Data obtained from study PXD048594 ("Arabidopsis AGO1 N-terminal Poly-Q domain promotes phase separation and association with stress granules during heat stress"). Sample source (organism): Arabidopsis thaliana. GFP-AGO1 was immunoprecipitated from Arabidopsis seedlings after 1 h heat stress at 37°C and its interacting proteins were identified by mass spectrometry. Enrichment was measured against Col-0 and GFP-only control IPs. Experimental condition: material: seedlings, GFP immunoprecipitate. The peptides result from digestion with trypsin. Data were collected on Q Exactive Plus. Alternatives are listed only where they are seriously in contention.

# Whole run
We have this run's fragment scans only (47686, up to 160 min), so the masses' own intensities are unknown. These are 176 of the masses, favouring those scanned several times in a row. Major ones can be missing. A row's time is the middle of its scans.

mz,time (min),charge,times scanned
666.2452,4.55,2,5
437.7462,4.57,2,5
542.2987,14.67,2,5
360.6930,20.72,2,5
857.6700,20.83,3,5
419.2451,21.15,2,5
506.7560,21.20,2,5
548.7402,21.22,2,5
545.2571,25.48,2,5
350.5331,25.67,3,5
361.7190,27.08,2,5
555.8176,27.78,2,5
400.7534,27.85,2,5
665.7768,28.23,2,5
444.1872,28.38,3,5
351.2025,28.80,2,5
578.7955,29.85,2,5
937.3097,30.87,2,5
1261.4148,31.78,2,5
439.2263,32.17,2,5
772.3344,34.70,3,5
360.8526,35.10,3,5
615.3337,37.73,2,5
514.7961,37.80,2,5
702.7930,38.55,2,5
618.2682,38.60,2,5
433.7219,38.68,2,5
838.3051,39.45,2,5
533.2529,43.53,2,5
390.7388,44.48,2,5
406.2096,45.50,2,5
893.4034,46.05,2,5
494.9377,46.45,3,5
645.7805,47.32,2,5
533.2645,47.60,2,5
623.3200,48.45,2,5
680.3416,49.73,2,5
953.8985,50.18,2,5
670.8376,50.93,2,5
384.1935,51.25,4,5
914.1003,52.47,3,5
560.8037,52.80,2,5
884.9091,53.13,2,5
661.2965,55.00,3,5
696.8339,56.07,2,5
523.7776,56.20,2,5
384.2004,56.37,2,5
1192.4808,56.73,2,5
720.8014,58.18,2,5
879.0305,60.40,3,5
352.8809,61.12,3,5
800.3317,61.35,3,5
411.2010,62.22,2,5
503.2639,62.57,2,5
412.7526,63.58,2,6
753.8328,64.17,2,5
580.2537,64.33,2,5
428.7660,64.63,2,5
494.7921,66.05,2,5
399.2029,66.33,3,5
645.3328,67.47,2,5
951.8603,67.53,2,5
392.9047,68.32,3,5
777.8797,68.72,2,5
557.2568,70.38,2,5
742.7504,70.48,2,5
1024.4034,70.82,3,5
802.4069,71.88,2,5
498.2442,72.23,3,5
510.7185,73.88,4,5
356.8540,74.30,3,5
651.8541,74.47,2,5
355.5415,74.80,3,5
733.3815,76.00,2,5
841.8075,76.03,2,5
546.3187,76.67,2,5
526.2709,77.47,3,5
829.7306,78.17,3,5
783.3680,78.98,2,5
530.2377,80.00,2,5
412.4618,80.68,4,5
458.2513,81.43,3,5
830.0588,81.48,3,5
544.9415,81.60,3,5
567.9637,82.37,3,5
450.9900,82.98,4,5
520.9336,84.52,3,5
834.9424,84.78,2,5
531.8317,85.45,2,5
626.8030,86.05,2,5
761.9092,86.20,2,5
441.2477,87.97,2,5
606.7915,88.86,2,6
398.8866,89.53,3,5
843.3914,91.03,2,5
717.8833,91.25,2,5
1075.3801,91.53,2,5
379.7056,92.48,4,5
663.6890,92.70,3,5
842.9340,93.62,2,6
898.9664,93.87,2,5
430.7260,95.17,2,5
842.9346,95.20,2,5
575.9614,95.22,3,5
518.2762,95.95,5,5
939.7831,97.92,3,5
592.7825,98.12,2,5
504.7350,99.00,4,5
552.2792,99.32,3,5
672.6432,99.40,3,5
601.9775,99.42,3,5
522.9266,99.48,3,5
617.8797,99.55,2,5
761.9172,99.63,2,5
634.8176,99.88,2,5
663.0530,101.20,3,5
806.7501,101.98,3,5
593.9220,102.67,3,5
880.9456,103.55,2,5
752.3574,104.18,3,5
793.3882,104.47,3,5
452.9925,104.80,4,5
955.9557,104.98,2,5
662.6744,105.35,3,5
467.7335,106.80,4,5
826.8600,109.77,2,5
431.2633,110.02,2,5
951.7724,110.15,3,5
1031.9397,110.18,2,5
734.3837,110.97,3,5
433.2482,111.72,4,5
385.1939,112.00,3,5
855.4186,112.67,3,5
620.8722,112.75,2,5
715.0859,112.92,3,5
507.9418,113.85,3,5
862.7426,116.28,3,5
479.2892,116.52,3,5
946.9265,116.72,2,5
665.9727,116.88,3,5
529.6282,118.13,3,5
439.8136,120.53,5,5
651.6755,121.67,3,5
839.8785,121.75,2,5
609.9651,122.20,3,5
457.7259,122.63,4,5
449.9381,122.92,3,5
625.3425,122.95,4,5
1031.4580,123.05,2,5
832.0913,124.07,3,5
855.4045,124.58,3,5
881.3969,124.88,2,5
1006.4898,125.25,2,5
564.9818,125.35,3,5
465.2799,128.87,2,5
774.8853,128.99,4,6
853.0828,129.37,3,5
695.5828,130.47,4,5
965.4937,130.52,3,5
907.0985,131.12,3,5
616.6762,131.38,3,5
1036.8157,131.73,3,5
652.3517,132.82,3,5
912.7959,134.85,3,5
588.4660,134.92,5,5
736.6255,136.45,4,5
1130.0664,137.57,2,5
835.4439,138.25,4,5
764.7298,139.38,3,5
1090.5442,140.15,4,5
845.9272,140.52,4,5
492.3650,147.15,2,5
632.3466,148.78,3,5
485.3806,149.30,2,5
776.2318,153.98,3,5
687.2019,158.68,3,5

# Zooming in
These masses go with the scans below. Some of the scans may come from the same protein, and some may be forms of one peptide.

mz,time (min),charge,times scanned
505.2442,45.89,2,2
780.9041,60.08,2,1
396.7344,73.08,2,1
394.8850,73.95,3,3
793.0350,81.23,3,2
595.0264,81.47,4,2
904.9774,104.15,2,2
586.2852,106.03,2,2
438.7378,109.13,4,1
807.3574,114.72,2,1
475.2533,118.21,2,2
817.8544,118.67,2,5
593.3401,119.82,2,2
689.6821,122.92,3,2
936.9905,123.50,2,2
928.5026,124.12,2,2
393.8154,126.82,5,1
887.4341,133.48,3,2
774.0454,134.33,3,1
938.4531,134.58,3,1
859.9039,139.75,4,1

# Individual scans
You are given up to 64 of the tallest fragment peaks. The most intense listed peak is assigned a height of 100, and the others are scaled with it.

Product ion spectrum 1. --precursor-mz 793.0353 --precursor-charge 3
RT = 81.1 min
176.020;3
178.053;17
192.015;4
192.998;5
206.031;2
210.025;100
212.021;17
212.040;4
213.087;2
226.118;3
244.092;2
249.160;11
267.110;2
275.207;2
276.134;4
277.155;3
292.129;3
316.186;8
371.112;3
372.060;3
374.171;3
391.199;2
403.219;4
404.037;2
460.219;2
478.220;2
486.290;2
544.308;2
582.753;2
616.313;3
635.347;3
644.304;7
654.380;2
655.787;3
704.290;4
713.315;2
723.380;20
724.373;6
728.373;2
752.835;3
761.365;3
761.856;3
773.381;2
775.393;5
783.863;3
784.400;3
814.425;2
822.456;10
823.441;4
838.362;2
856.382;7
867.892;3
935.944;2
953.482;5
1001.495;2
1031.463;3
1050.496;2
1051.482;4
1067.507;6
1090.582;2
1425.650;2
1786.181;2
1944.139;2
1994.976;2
Call: YLTEHPDPNNENMVGYNNKK, 90%
Protein: Pre-mRNA-processing-splicing factor 8A (PRP8A, Q9SSD2)
Explained peaks: [(723.380, "y6"), (249.160, "a2"), (822.456, "y7"), (856.382, "b7"), (644.304, "b5"), (953.482, "y8"), (403.219, "y7-NH3++"), (704.290, "b12-NH3++"), (761.365, "y13++"), (616.313, "a5"), (277.155, "b2"), (655.787, "b11++"), (752.835, "y13-NH3++"), (935.944, "y16++"), (1050.496, "y9-NH3"), (275.207, "y2"), (838.362, "b7-H2O"), (582.753, "b10-NH3++")]

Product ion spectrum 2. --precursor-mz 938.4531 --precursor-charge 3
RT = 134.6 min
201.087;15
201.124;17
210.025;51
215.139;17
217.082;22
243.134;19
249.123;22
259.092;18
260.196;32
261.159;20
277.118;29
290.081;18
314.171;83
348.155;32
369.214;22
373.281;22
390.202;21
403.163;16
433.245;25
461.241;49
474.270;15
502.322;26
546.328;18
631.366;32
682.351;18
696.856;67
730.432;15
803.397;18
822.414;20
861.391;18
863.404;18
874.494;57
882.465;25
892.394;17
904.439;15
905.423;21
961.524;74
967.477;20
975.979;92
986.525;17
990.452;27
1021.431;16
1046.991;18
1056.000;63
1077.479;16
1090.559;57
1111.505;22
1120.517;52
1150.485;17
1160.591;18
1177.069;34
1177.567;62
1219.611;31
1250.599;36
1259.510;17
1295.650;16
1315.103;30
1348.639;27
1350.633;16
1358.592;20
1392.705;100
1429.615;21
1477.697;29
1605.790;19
Call: LAEFLEC(+57.02)PFTKEEEESGSVEEILK, 99%
Protein: Cytosolic sulfotransferase 11 (SOT11, Q8RV79)
Explained peaks: [(975.979, "y17++"), (314.171, "b3"), (961.524, "y9"), (1056.000, "y18++"), (1177.567, "y20++ 13C"), (1090.559, "y10"), (874.494, "y8"), (1120.517, "y19++"), (461.241, "b4"), (1250.599, "y21++"), (1177.069, "y20++"), (631.366, "y5"), (348.155, "internal AEF"), (260.196, "y2"), (1219.611, "y11"), (1315.103, "y22++"), (1477.697, "y13"), (277.118, "internal EF"), (990.452, "b17-NH3++"), (1348.639, "y12"), (502.322, "y4"), (433.245, "a4"), (1111.505, "y19-H2O++"), (217.082, "internal ES"), (249.123, "internal FT"), (373.281, "y3"), (390.202, "internal EFL"), (967.477, "y17-NH3++"), (261.159, "internal FL"), (1605.790, "y14"), (243.134, "internal LE"), (803.397, "y14++"), (863.404, "b7"), (290.081, "internal EC(+57.02)"), (259.092, "internal EE"), (1046.991, "y18-H2O++"), (215.139, "internal LE-CO"), (403.163, "internal LEC(+57.02)"), (1350.633, "y23++"), (201.087, "internal AE"), (730.432, "y6"), (474.270, "internal PFTK")]

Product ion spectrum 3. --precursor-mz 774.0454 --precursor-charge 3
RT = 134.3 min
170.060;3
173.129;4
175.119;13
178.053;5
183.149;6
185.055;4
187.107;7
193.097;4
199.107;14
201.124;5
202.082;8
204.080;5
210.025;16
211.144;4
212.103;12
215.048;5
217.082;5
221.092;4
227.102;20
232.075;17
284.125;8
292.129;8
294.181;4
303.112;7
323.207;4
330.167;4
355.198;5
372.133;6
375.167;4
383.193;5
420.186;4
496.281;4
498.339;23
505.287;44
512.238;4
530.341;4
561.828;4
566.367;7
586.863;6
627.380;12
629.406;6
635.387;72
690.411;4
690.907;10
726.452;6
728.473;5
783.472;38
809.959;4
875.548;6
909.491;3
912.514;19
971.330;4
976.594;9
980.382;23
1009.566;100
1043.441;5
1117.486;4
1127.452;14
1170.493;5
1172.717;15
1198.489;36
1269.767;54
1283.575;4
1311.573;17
Call: KVYDDEDDFALPEGVEPLLR, 90%
Protein: Pre-mRNA-processing-splicing factor 8A (PRP8A, Q9SSD2)
Explained peaks: [(1009.566, "y9"), (505.287, "y9++"), (783.472, "y7"), (1198.489, "b10"), (498.339, "y4"), (980.382, "b8"), (227.102, "internal PE"), (912.514, "y8"), (1311.573, "b11"), (199.107, "internal PE-CO"), (1127.452, "b9"), (175.119, "y1"), (627.380, "y5"), (284.125, "internal PEG"), (726.452, "y6"), (383.193, "internal PEGV"), (1170.493, "a10"), (496.281, "y9-H2O++"), (211.144, "b2-NH3"), (561.828, "y10++"), (512.238, "internal PEGVE"), (1283.575, "a11")]
Likely interfering peptide: AC(+57.02)ASLEAGYQPPVTFVVVQKR [z=3] - b2 232.075, b3 303.112, y4 530.341, y5 629.406, y6 728.473, y7 875.548, y8 976.594, y10 1172.717, y11 1269.767

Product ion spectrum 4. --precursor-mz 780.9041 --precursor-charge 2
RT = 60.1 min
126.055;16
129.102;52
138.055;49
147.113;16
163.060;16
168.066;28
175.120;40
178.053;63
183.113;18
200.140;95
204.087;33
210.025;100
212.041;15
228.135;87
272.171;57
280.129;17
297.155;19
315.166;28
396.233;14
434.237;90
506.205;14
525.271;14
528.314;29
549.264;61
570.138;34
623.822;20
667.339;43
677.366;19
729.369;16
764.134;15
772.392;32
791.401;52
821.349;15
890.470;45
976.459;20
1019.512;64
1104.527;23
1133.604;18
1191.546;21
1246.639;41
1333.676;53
Call: NLSNLEVNKN(+0.98)GTTR, 99%
Protein: Cytosolic sulfotransferase 11 (SOT11, Q8RV79)
Explained peaks: [(200.140, "a2"), (434.237, "y4"), (228.135, "b2"), (1019.512, "y9"), (549.264, "y5"), (1333.676, "y12"), (791.401, "y7"), (890.470, "y8"), (667.339, "y12++"), (1246.639, "y11"), (175.120, "y1"), (772.392, "parent-NH3++"), (315.166, "b3"), (623.822, "y11++"), (297.155, "b3-H2O"), (525.271, "b5-NH3")]

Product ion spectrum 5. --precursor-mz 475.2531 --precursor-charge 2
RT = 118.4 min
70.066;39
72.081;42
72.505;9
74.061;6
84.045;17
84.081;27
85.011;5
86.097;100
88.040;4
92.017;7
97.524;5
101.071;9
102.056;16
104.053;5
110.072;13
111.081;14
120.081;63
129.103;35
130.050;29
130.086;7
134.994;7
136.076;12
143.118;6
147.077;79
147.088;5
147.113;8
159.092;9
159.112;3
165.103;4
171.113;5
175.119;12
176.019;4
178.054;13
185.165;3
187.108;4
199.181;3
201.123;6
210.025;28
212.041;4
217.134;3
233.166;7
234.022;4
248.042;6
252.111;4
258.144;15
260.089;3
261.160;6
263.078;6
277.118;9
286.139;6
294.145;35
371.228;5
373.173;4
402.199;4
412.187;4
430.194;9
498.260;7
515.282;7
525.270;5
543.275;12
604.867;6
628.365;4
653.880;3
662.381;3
Call: LGDSGLIFQ, 99%
Protein: Cytosolic sulfotransferase 11 (SOT11, Q8RV79)
Explained peaks: [(86.097, "imm L/I"), (147.077, "y1"), (120.081, "imm F"), (294.145, "y2"), (130.050, "y1-NH3"), (84.045, "imm Q-NH3"), (258.144, "a3"), (543.275, "b6"), (277.118, "y2-NH3"), (430.194, "b5"), (101.071, "imm Q"), (515.282, "a6"), (233.166, "internal IF-CO"), (286.139, "b3"), (143.118, "a2"), (261.160, "internal IF"), (171.113, "b2"), (525.270, "b6-H2O"), (371.228, "internal SGLI"), (373.173, "b4"), (412.187, "b5-H2O"), (88.040, "imm D"), (402.199, "a5"), (260.089, "internal GDS")]

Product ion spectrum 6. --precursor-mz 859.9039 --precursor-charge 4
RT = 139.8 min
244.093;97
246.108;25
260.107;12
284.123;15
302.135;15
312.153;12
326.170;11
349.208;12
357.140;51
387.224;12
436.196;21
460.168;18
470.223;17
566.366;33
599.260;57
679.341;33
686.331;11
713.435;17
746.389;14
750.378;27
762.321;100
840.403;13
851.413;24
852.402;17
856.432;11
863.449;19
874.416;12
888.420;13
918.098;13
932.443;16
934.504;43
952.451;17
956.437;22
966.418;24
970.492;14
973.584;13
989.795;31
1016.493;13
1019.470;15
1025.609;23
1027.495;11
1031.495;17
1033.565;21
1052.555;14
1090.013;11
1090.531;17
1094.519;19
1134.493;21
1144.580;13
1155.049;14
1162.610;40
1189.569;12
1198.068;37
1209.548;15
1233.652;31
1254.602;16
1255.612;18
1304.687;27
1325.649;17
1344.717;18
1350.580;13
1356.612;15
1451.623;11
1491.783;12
Call: (+42.01)-ADQLTDDQISEFKEAFSLFDKDGDGC(+57.02)ITTK, 90%
Protein: Calmodulin-2 (CAM2, P0DH97) (or a close relative)
Explained peaks: [(357.140, "b3"), (1198.068, "y21++"), (679.341, "y6"), (989.795, "y26+++"), (966.418, "y9"), (1094.519, "y10"), (460.168, "internal TDDQ"), (952.451, "y17++"), (470.223, "b4"), (852.402, "y15++"), (1254.602, "y22++"), (1209.548, "y11"), (1356.612, "y12"), (1016.493, "y18++"), (1189.569, "y21-NH3++"), (349.208, "y3"), (1027.495, "y27+++"), (1090.013, "y19++")]

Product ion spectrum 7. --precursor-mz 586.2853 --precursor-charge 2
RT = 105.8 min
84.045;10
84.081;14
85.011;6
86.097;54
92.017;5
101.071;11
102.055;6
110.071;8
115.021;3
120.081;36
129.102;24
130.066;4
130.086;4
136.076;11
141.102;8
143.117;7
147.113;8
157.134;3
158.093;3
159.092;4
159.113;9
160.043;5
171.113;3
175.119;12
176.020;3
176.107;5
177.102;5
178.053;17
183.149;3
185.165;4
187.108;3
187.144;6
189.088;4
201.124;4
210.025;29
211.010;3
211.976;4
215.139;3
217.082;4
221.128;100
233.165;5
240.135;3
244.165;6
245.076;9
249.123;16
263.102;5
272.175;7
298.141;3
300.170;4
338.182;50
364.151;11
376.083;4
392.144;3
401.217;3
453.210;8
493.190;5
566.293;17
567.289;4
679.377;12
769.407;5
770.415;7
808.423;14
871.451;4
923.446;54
Call: TFDEIIDYR, 99%
Protein: Cytosolic sulfotransferase 11 (SOT11, Q8RV79)
Explained peaks: [(221.128, "a2"), (923.446, "y7"), (86.097, "imm L/I"), (338.182, "y2"), (120.081, "imm F"), (566.293, "y4"), (249.123, "b2"), (808.423, "y6"), (679.377, "y5"), (175.119, "y1"), (136.076, "imm Y"), (364.151, "b3"), (84.045, "imm E-H2O"), (245.076, "internal DE"), (453.210, "y3"), (102.055, "imm E"), (263.102, "internal FD"), (493.190, "b4"), (217.082, "internal DE-CO"), (392.144, "internal FDE"), (158.093, "y1-NH3")]

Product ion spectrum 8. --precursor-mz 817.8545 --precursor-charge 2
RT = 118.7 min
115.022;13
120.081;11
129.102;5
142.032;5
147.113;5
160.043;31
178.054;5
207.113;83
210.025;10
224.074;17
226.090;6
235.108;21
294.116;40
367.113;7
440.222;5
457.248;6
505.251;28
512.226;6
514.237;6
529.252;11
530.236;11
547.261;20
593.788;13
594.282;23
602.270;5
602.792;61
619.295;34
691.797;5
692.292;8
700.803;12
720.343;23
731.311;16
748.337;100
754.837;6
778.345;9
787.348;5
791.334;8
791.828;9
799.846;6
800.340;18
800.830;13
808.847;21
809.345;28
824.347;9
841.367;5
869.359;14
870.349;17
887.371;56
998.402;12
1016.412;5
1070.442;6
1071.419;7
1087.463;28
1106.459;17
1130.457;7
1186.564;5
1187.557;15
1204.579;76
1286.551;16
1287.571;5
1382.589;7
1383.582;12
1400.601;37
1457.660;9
Call: KNEEQEEEEEDVK, 85% / other, 15%
Protein: Uncharacterized protein AT4g03580 (At4g03580, Q9SY36)
Explained peaks: [(748.337, "y6"), (887.371, "b7"), (619.295, "y5"), (809.345, "parent-NH3++"), (808.847, "parent-H2O++"), (870.349, "b7-NH3"), (731.311, "y6-NH3"), (869.359, "b7-H2O"), (998.402, "b8-H2O"), (129.102, "y1-H2O"), (602.270, "y5-NH3"), (1016.412, "b8"), (147.113, "y1")]

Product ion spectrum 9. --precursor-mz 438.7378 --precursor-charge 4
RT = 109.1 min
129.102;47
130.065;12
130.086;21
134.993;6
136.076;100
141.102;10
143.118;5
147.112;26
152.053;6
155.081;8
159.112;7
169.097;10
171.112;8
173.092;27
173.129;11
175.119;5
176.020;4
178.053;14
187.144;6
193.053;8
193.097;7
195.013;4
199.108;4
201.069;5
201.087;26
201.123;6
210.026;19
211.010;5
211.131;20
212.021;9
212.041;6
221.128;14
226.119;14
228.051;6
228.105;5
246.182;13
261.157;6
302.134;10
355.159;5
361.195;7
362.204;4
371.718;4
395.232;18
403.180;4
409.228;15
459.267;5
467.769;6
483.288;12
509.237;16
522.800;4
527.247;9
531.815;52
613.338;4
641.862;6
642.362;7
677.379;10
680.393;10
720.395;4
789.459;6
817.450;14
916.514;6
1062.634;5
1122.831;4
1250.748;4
Call: AETPAGYPCIRPIHVK, 99%
Protein: Germin-like protein subfamily 3 member 1 (GLP1, P94040)
Explained peaks: [(136.076, "imm Y"), (531.815, "y9++"), (129.102, "y1-H2O"), (173.092, "a2"), (201.087, "b2"), (147.112, "y1"), (130.086, "y1-NH3"), (509.237, "b6-H2O"), (409.228, "y10+++"), (226.119, "internal PAG"), (246.182, "y2"), (483.288, "y8++"), (141.102, "internal PA-CO"), (169.097, "internal PA"), (680.393, "internal PCIRPI"), (677.379, "y12++"), (302.134, "b3"), (527.247, "b6"), (171.112, "internal TP-CO"), (642.362, "y11++ 13C"), (641.862, "y11++"), (1062.634, "y9"), (201.069, "internal PC"), (613.338, "y10++"), (199.108, "internal TP")]

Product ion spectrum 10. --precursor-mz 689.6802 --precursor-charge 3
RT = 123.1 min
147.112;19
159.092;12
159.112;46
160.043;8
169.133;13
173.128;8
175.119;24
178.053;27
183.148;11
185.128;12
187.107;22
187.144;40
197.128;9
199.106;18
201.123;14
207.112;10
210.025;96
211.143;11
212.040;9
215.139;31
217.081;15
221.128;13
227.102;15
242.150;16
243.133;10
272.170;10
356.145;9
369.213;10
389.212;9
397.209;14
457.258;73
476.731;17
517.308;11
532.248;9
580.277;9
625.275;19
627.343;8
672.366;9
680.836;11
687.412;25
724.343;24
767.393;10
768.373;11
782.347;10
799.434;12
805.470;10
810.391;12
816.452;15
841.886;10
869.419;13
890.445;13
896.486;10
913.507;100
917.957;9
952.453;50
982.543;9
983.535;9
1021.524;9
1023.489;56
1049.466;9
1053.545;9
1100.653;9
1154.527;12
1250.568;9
Call: AAVMHDVLDAMPEGIKQNK, 90%
Protein: Pre-mRNA-processing-splicing factor 8A (PRP8A, Q9SSD2)
Explained peaks: [(913.507, "y8"), (457.258, "y8++"), (1023.489, "b10"), (952.453, "b9"), (687.412, "y6"), (724.343, "b7"), (147.112, "y1"), (625.275, "b6"), (199.106, "internal PE-CO"), (476.731, "b9++"), (242.150, "b3"), (816.452, "y7"), (227.102, "internal PE"), (397.209, "internal PEGI"), (799.434, "y7-NH3"), (1154.527, "b11"), (517.308, "y4"), (896.486, "y8-NH3"), (389.212, "y3")]

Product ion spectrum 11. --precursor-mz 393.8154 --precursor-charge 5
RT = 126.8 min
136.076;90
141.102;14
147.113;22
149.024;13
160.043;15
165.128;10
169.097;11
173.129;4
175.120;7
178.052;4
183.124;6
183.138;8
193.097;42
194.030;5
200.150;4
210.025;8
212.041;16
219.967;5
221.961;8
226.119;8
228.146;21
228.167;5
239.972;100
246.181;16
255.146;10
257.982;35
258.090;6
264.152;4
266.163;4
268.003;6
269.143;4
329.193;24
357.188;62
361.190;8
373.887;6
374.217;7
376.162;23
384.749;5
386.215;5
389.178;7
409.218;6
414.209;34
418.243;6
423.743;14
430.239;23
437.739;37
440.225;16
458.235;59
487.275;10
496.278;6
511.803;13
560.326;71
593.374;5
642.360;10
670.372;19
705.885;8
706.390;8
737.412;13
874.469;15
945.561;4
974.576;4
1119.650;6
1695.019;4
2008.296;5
Call: RAETPAGYPC(+57.02)IRPIHVK, 99%
Protein: Germin-like protein subfamily 3 member 1 (GLP1, P94040)
Explained peaks: [(136.076, "imm Y"), (560.326, "y9++"), (357.188, "b3"), (458.235, "b4"), (329.193, "a3"), (430.239, "a4"), (147.113, "y1"), (228.146, "b2"), (670.372, "y11++"), (246.181, "y2"), (440.225, "b4-H2O"), (141.102, "internal PA-CO"), (511.803, "y8++"), (737.412, "internal PC(+57.02)IRPI"), (169.097, "internal PA"), (706.390, "y12++ 13C"), (226.119, "internal PAG"), (705.885, "y12++"), (373.887, "y9+++"), (1119.650, "y9"), (258.090, "internal PC(+57.02)"), (593.374, "y5"), (269.143, "b5-H2O++"), (200.150, "a2")]

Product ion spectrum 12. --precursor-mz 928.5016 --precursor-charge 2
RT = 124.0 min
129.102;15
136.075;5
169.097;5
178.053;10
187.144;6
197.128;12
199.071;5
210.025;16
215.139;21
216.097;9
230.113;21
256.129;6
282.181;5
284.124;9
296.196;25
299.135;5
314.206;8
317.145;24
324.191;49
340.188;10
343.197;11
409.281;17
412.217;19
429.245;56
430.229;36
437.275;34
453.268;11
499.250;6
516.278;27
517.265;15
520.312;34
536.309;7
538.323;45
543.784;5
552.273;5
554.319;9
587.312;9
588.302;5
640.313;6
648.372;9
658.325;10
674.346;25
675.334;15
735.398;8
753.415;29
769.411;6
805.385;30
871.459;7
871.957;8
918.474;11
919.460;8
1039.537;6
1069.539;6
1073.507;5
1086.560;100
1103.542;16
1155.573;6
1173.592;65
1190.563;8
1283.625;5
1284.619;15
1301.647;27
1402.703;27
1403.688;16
Call: QIVLTQSPAIMSASPGQK, 99%
Explained peaks: [(1086.560, "y11"), (1173.592, "y12"), (429.245, "y4"), (324.191, "b3-NH3"), (538.323, "b5-NH3"), (430.229, "internal LTQS"), (437.275, "b4-NH3"), (805.385, "y8"), (753.415, "b7-NH3"), (516.278, "y5"), (1402.703, "y14"), (1301.647, "y13"), (296.196, "internal VLT-H2O"), (674.346, "y7"), (317.145, "internal TQS"), (215.139, "internal LT"), (230.113, "internal TQ"), (412.217, "y4-NH3"), (129.102, "y1-H2O"), (1284.619, "y13-NH3"), (197.128, "internal LT-H2O"), (343.197, "internal LTQ"), (918.474, "y9"), (587.312, "y6"), (216.097, "internal QS"), (314.206, "internal VLT"), (187.144, "internal LT-CO"), (499.250, "y5-NH3"), (256.129, "internal SPA"), (1069.539, "y11-NH3"), (1155.573, "y12-H2O"), (169.097, "internal PA"), (299.135, "internal TQS-H2O"), (282.181, "internal PAI"), (543.784, "y11++")]

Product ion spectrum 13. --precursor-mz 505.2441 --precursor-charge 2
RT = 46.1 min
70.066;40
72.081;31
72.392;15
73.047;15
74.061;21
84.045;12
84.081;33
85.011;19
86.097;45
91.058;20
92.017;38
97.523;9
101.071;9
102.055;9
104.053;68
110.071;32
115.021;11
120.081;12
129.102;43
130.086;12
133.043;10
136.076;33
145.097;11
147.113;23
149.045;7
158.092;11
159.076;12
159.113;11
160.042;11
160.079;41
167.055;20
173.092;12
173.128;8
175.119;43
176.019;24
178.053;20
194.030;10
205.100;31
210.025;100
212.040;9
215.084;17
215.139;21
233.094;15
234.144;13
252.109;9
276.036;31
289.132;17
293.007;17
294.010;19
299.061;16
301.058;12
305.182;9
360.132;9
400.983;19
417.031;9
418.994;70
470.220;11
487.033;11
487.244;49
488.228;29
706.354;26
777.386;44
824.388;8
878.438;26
Call: MTAC(+57.02)QLASK, 99%
Protein: UBP1-associated protein 2A (UBA2A, Q9LES2)
Explained peaks: [(104.053, "imm M"), (86.097, "imm L/I"), (777.386, "y7"), (129.102, "y1-H2O"), (84.081, "imm K-NH3"), (205.100, "a2"), (706.354, "y6"), (878.438, "y8"), (147.113, "y1"), (74.061, "imm T"), (215.084, "b2-H2O"), (233.094, "b2"), (234.144, "y2"), (130.086, "y1-NH3"), (84.045, "imm Q-NH3"), (133.043, "imm C(cam)"), (101.071, "imm Q"), (360.132, "internal AC(+57.02)Q"), (305.182, "y3")]

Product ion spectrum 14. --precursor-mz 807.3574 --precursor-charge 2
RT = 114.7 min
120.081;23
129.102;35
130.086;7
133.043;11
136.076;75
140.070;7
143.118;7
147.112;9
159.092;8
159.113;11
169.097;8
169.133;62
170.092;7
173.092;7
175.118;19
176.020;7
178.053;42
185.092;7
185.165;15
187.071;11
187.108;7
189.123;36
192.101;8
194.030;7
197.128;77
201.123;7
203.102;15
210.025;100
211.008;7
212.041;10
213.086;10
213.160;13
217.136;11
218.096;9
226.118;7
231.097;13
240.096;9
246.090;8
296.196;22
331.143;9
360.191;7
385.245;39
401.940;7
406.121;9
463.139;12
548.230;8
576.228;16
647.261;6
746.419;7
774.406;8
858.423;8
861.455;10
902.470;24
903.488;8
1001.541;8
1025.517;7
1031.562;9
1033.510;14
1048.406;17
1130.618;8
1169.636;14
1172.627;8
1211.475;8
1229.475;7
Call: NMC(+57.02)GIATC(+57.02)ASYPVVA, 99%
Protein: Thiol protease aleurain (ALEU, Q8H166)
Explained peaks: [(136.076, "imm Y"), (385.245, "y4"), (189.123, "y2"), (296.196, "internal PVV"), (1048.406, "b10-H2O"), (576.228, "b5"), (463.139, "b4"), (133.043, "imm C(cam)"), (331.143, "internal C(+57.02)GI"), (218.096, "a2"), (406.121, "b3"), (548.230, "a5"), (1211.475, "b11-H2O"), (246.090, "b2"), (360.191, "internal YPV"), (1229.475, "b11"), (647.261, "b6")]

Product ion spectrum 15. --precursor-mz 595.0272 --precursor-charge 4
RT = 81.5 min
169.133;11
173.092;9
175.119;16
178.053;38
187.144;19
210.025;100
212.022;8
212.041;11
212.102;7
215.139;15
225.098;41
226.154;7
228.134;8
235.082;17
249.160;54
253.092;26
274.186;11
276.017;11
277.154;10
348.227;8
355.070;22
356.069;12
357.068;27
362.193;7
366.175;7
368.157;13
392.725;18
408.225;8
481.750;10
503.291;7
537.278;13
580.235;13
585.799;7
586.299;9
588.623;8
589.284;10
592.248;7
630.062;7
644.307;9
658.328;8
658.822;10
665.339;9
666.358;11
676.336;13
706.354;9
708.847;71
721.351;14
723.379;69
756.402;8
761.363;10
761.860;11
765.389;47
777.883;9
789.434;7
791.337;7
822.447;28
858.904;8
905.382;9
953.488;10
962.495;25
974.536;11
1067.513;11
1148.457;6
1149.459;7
Same neutral mass as scan 1, in a different charge state and at about the same time. Shared peaks include that scan's b2, b5, y6, y7, y8 and y13++.
Call: YLTEHPDPNNENMVGYNNKK, 90%
Protein: Pre-mRNA-processing-splicing factor 8A (PRP8A, Q9SSD2)
Explained peaks: [(723.379, "y6"), (249.160, "a2"), (822.447, "y7"), (368.157, "internal TEH"), (761.860, "y13++ 13C"), (666.358, "y5"), (277.154, "b2"), (761.363, "y13++"), (953.488, "y8"), (644.307, "b5"), (706.354, "y6-NH3"), (503.291, "y4"), (362.193, "y6++")]

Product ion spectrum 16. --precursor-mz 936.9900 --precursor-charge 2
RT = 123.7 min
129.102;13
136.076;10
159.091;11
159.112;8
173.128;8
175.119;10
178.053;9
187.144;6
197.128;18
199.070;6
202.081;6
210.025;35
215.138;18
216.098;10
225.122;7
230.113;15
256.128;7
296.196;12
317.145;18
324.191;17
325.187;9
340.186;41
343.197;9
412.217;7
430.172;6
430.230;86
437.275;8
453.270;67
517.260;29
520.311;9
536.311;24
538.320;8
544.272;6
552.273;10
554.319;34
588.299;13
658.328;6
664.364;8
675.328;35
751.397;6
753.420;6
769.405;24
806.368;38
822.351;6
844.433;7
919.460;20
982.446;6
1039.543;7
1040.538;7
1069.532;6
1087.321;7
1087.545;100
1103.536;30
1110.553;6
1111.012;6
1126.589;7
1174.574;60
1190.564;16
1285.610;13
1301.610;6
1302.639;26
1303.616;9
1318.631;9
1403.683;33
Relative to scan 12, this peptide measures about 16.98 Da heavier. Shifted by that mass, divided by the ion's charge: scan 12's y11 to 1103.536, y11++ to 552.273, y12 to 1190.564, y13 to 1318.631.
Call: QIVLTQSP(+15.99)AIMSASPGQ(+0.98)K, 95%
Explained peaks: [(430.230, "y4"), (806.368, "y8"), (675.328, "y7"), (1103.536, "y11"), (517.260, "y5"), (919.460, "y9"), (317.145, "internal TQS"), (324.191, "b3-NH3"), (1190.564, "y12"), (588.299, "y6"), (129.102, "y1-H2O"), (552.273, "y11++"), (343.197, "internal LTQ"), (325.187, "internal LTQ-H2O"), (1318.631, "y13"), (437.275, "b4-NH3"), (538.320, "b5-NH3"), (225.122, "b2-NH3"), (412.217, "y4-H2O"), (256.128, "internal ASP"), (1301.610, "y13-NH3"), (753.420, "b7-NH3")]

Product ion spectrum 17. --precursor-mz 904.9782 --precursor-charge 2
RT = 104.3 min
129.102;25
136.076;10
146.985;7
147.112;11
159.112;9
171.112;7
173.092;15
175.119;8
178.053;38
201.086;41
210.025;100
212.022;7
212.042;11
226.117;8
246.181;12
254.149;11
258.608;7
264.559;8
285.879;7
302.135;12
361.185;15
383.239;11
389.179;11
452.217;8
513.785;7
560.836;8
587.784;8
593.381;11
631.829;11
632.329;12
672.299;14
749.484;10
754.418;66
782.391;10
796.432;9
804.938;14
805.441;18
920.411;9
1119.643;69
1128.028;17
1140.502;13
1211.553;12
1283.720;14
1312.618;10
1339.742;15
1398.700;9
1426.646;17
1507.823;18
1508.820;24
Compared with scan 9, this peptide measures about 57.02 Da heavier. Recurring here: scan 9's b2, b3, y1 and y2. Shifted by that mass: scan 9's y9 to 1119.643.
Call: AETPAGYPC(+57.02)IRPIHVK, 99%
Protein: Germin-like protein subfamily 3 member 1 (GLP1, P94040)
Explained peaks: [(1119.643, "y9"), (754.418, "y13++"), (201.086, "b2"), (129.102, "y1-H2O"), (1508.820, "y13 13C"), (805.441, "y14++ 13C"), (1507.823, "y13"), (1339.742, "y11"), (173.092, "a2"), (804.938, "y14++"), (672.299, "b7-H2O"), (302.135, "b3"), (246.181, "y2"), (389.179, "internal PAGY"), (383.239, "y3"), (147.112, "y1"), (593.381, "y5"), (136.076, "imm Y"), (782.391, "b14++"), (749.484, "y6"), (796.432, "y14-NH3++"), (452.217, "b5-H2O"), (226.117, "internal PAG")]

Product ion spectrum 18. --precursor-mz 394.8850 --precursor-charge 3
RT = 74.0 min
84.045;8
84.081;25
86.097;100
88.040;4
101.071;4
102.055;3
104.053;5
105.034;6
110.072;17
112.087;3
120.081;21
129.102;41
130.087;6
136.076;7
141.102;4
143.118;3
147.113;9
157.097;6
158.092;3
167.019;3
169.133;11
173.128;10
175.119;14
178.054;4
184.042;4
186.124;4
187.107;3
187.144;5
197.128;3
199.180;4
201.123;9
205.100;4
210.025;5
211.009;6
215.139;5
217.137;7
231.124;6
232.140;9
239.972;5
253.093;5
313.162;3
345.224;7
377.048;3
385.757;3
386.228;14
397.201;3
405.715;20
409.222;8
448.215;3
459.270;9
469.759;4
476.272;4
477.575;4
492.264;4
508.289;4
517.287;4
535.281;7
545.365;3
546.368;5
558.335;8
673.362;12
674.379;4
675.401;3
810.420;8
Call: LMKHDVNLGR, 99%
Protein: Pre-mRNA-processing-splicing factor 8A (PRP8A, Q9SSD2) (or a close relative)
Explained peaks: [(86.097, "imm L/I"), (84.081, "imm K-NH3"), (405.715, "y7++"), (110.072, "imm H"), (175.119, "y1"), (673.362, "y6"), (459.270, "y4"), (232.140, "y2"), (810.420, "y7"), (558.335, "y5"), (535.281, "y9++"), (345.224, "y3"), (217.137, "a2"), (104.053, "imm M"), (253.093, "internal HD"), (88.040, "imm D"), (469.759, "y8++"), (112.087, "imm R-NH3"), (313.162, "b5++"), (397.201, "y7-NH3++"), (158.092, "y1-NH3")]

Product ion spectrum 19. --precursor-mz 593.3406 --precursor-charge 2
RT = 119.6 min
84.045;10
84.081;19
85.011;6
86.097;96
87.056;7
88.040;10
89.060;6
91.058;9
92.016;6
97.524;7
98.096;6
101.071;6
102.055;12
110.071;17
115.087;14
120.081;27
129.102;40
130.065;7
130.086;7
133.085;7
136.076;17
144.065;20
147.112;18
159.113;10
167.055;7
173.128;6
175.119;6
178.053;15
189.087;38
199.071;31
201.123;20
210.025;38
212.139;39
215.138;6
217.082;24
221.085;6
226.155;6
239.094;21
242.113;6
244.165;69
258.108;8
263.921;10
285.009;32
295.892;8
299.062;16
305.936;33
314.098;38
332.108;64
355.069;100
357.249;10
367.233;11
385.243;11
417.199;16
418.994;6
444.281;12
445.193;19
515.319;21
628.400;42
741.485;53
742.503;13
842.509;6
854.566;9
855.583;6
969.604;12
Call: DTDIILASLPK, 99%
Protein: Cytosolic sulfotransferase 11 (SOT11, Q8RV79)
Explained peaks: [(86.097, "imm L/I"), (244.165, "y2"), (332.108, "b3"), (741.485, "y7"), (628.400, "y6"), (129.102, "y1-H2O"), (314.098, "b3-H2O"), (189.087, "a2"), (199.071, "b2-H2O"), (217.082, "b2"), (515.319, "y5"), (201.123, "internal SL"), (445.193, "b4"), (84.081, "imm K-NH3"), (147.112, "y1"), (417.199, "a4"), (969.604, "y9"), (444.281, "y4"), (385.243, "internal ILAS"), (88.040, "a1"), (357.249, "y3"), (854.566, "y8"), (130.086, "y1-NH3"), (173.128, "internal SL-CO"), (226.155, "y2-H2O")]

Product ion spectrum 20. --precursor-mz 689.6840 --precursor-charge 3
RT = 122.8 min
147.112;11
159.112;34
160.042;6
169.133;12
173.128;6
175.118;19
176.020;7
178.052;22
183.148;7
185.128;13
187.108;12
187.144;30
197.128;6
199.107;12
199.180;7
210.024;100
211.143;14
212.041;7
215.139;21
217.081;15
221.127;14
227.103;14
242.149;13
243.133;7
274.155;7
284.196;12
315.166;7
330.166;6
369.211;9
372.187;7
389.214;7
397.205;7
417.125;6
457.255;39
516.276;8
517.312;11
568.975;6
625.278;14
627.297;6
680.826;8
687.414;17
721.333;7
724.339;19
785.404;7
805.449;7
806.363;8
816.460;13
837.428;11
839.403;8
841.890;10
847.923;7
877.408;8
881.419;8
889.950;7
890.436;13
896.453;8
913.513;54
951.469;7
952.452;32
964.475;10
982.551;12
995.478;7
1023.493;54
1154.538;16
Same precursor as scan 10 and at about the same time. The peaks in common include scan 10's b11, y1, y3, y4, y6, y7, y8 and y8++.
Call: AAVMHDVLDAMPEGIKQNK, 99%
Protein: Pre-mRNA-processing-splicing factor 8A (PRP8A, Q9SSD2)
Explained peaks: [(913.513, "y8"), (1023.493, "b10"), (457.255, "y8++"), (952.452, "b9"), (724.339, "b7"), (687.414, "y6"), (1154.538, "b11"), (625.278, "b6"), (242.149, "b3"), (816.460, "y7"), (517.312, "y4"), (147.112, "y1"), (837.428, "b8"), (839.403, "y15-NH3++"), (372.187, "y3-NH3"), (389.214, "y3"), (847.923, "y15++"), (397.205, "internal PEGI")]

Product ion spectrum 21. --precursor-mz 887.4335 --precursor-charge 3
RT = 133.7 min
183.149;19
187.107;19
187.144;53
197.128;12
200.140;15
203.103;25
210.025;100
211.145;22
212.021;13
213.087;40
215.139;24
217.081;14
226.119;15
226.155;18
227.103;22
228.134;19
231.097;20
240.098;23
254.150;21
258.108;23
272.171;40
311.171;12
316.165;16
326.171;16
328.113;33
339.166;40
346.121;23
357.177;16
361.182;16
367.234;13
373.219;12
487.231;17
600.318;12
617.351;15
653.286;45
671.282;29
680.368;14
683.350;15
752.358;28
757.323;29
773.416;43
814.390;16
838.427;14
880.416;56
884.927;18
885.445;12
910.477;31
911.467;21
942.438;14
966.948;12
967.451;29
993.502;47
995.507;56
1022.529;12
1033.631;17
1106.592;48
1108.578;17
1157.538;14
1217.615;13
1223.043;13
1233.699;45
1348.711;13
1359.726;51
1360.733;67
Call: TEDPDLPAFYYDPLIHPISNTNK, 90%
Protein: Pre-mRNA-processing-splicing factor 8A (PRP8A, Q9SSD2)
Explained peaks: [(995.507, "y17++"), (1233.699, "y11"), (653.286, "b6-H2O"), (773.416, "y7"), (213.087, "b2-H2O"), (328.113, "b3-H2O"), (910.477, "y8"), (671.282, "b6"), (757.323, "internal PAFYYD"), (203.103, "a2"), (346.121, "b3"), (911.467, "y15++"), (231.097, "b2"), (326.171, "internal PDL"), (316.165, "internal PAF"), (617.351, "y11++"), (1348.711, "y12")]

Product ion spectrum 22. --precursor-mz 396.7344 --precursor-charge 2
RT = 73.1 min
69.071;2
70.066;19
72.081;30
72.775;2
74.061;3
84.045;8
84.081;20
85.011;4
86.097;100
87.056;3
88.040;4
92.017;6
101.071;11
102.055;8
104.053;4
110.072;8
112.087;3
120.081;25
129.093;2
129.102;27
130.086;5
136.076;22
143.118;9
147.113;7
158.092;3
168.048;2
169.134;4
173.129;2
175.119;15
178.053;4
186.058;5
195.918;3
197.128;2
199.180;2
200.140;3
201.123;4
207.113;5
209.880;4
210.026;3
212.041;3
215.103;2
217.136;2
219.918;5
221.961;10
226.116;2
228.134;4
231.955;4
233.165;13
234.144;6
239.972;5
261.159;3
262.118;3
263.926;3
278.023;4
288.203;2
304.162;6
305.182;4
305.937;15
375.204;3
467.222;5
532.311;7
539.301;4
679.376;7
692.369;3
Call: LFNLASK, 50% / IFNLASK, 50%
Protein: Pentatricopeptide repeat-containing protein At3g53700, chloroplastic (MEE40, Q9LFF1) (or a close relative)
Explained peaks for the leading candidate: [(86.097, "imm L/I"), (129.102, "y1-H2O"), (120.081, "imm F"), (84.081, "imm K-NH3"), (233.165, "a2"), (532.311, "y5"), (147.113, "y1"), (679.376, "y6"), (234.144, "y2"), (130.086, "y1-NH3"), (305.182, "y3"), (201.123, "y4-NH3++"), (87.056, "imm N"), (261.159, "b2"), (375.204, "b3")]

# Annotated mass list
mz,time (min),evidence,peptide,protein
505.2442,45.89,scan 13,MTAC(+57.02)QLASK,UBA2A
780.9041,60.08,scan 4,NLSNLEVNKN(+0.98)GTTR,SOT11
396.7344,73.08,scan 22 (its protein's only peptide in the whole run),LFNLASK (I or L uncertain),MEE40 (or a close relative) (rests on one peptide)
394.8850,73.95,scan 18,LMKHDVNLGR,PRP8A (or a close relative)
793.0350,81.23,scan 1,YLTEHPDPNNENMVGYNNKK,PRP8A
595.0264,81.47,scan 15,YLTEHPDPNNENMVGYNNKK,PRP8A
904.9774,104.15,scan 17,AETPAGYPC(+57.02)IRPIHVK,GLP1
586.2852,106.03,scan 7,TFDEIIDYR,SOT11
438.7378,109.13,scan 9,AETPAGYPCIRPIHVK,GLP1
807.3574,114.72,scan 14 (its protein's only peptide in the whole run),NMC(+57.02)GIATC(+57.02)ASYPVVA,ALEU (rests on one peptide)
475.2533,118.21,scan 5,LGDSGLIFQ,SOT11
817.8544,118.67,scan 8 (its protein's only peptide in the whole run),KNEEQEEEEEDVK,Uncharacterized protein AT4g03580 (Q9SY36) (rests on one peptide)
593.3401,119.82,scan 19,DTDIILASLPK,SOT11
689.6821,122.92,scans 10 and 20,AAVMHDVLDAMPEGIKQNK,PRP8A
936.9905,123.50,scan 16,QIVLTQSP(+15.99)AIMSASPGQ(+0.98)K,-
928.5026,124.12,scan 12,QIVLTQSPAIMSASPGQK,-
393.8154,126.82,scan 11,RAETPAGYPC(+57.02)IRPIHVK,GLP1
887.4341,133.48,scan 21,TEDPDLPAFYYDPLIHPISNTNK,PRP8A
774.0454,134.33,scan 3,KVYDDEDDFALPEGVEPLLR,PRP8A
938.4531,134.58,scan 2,LAEFLEC(+57.02)PFTKEEEESGSVEEILK,SOT11
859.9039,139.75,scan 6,(+42.01)-ADQLTDDQISEFKEAFSLFDKDGDGC(+57.02)ITTK,CAM2 (or a close relative)

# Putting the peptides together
- Scans 1, 3, 10, 15, 18, 20 and 21: 5 peptides of Pre-mRNA-processing-splicing factor 8A (PRP8A, Q9SSD2). These scans cover residues 365-387, 393-412, 710-728, 1136-1155 and 1165-1174 of its 2359 residues. 1 of the peptides could also come from a close relative.
- Scans 2, 4, 5, 7 and 19: 5 peptides of Cytosolic sulfotransferase 11 (SOT11, Q8RV79). These scans cover residues 88-98, 264-287, 293-306 and 334-351 of its 351 residues.
- Scans 9, 11 and 17: 2 peptides of Germin-like protein subfamily 3 member 1 (GLP1, P94040). These scans cover residues 29-45 of its 208 residues.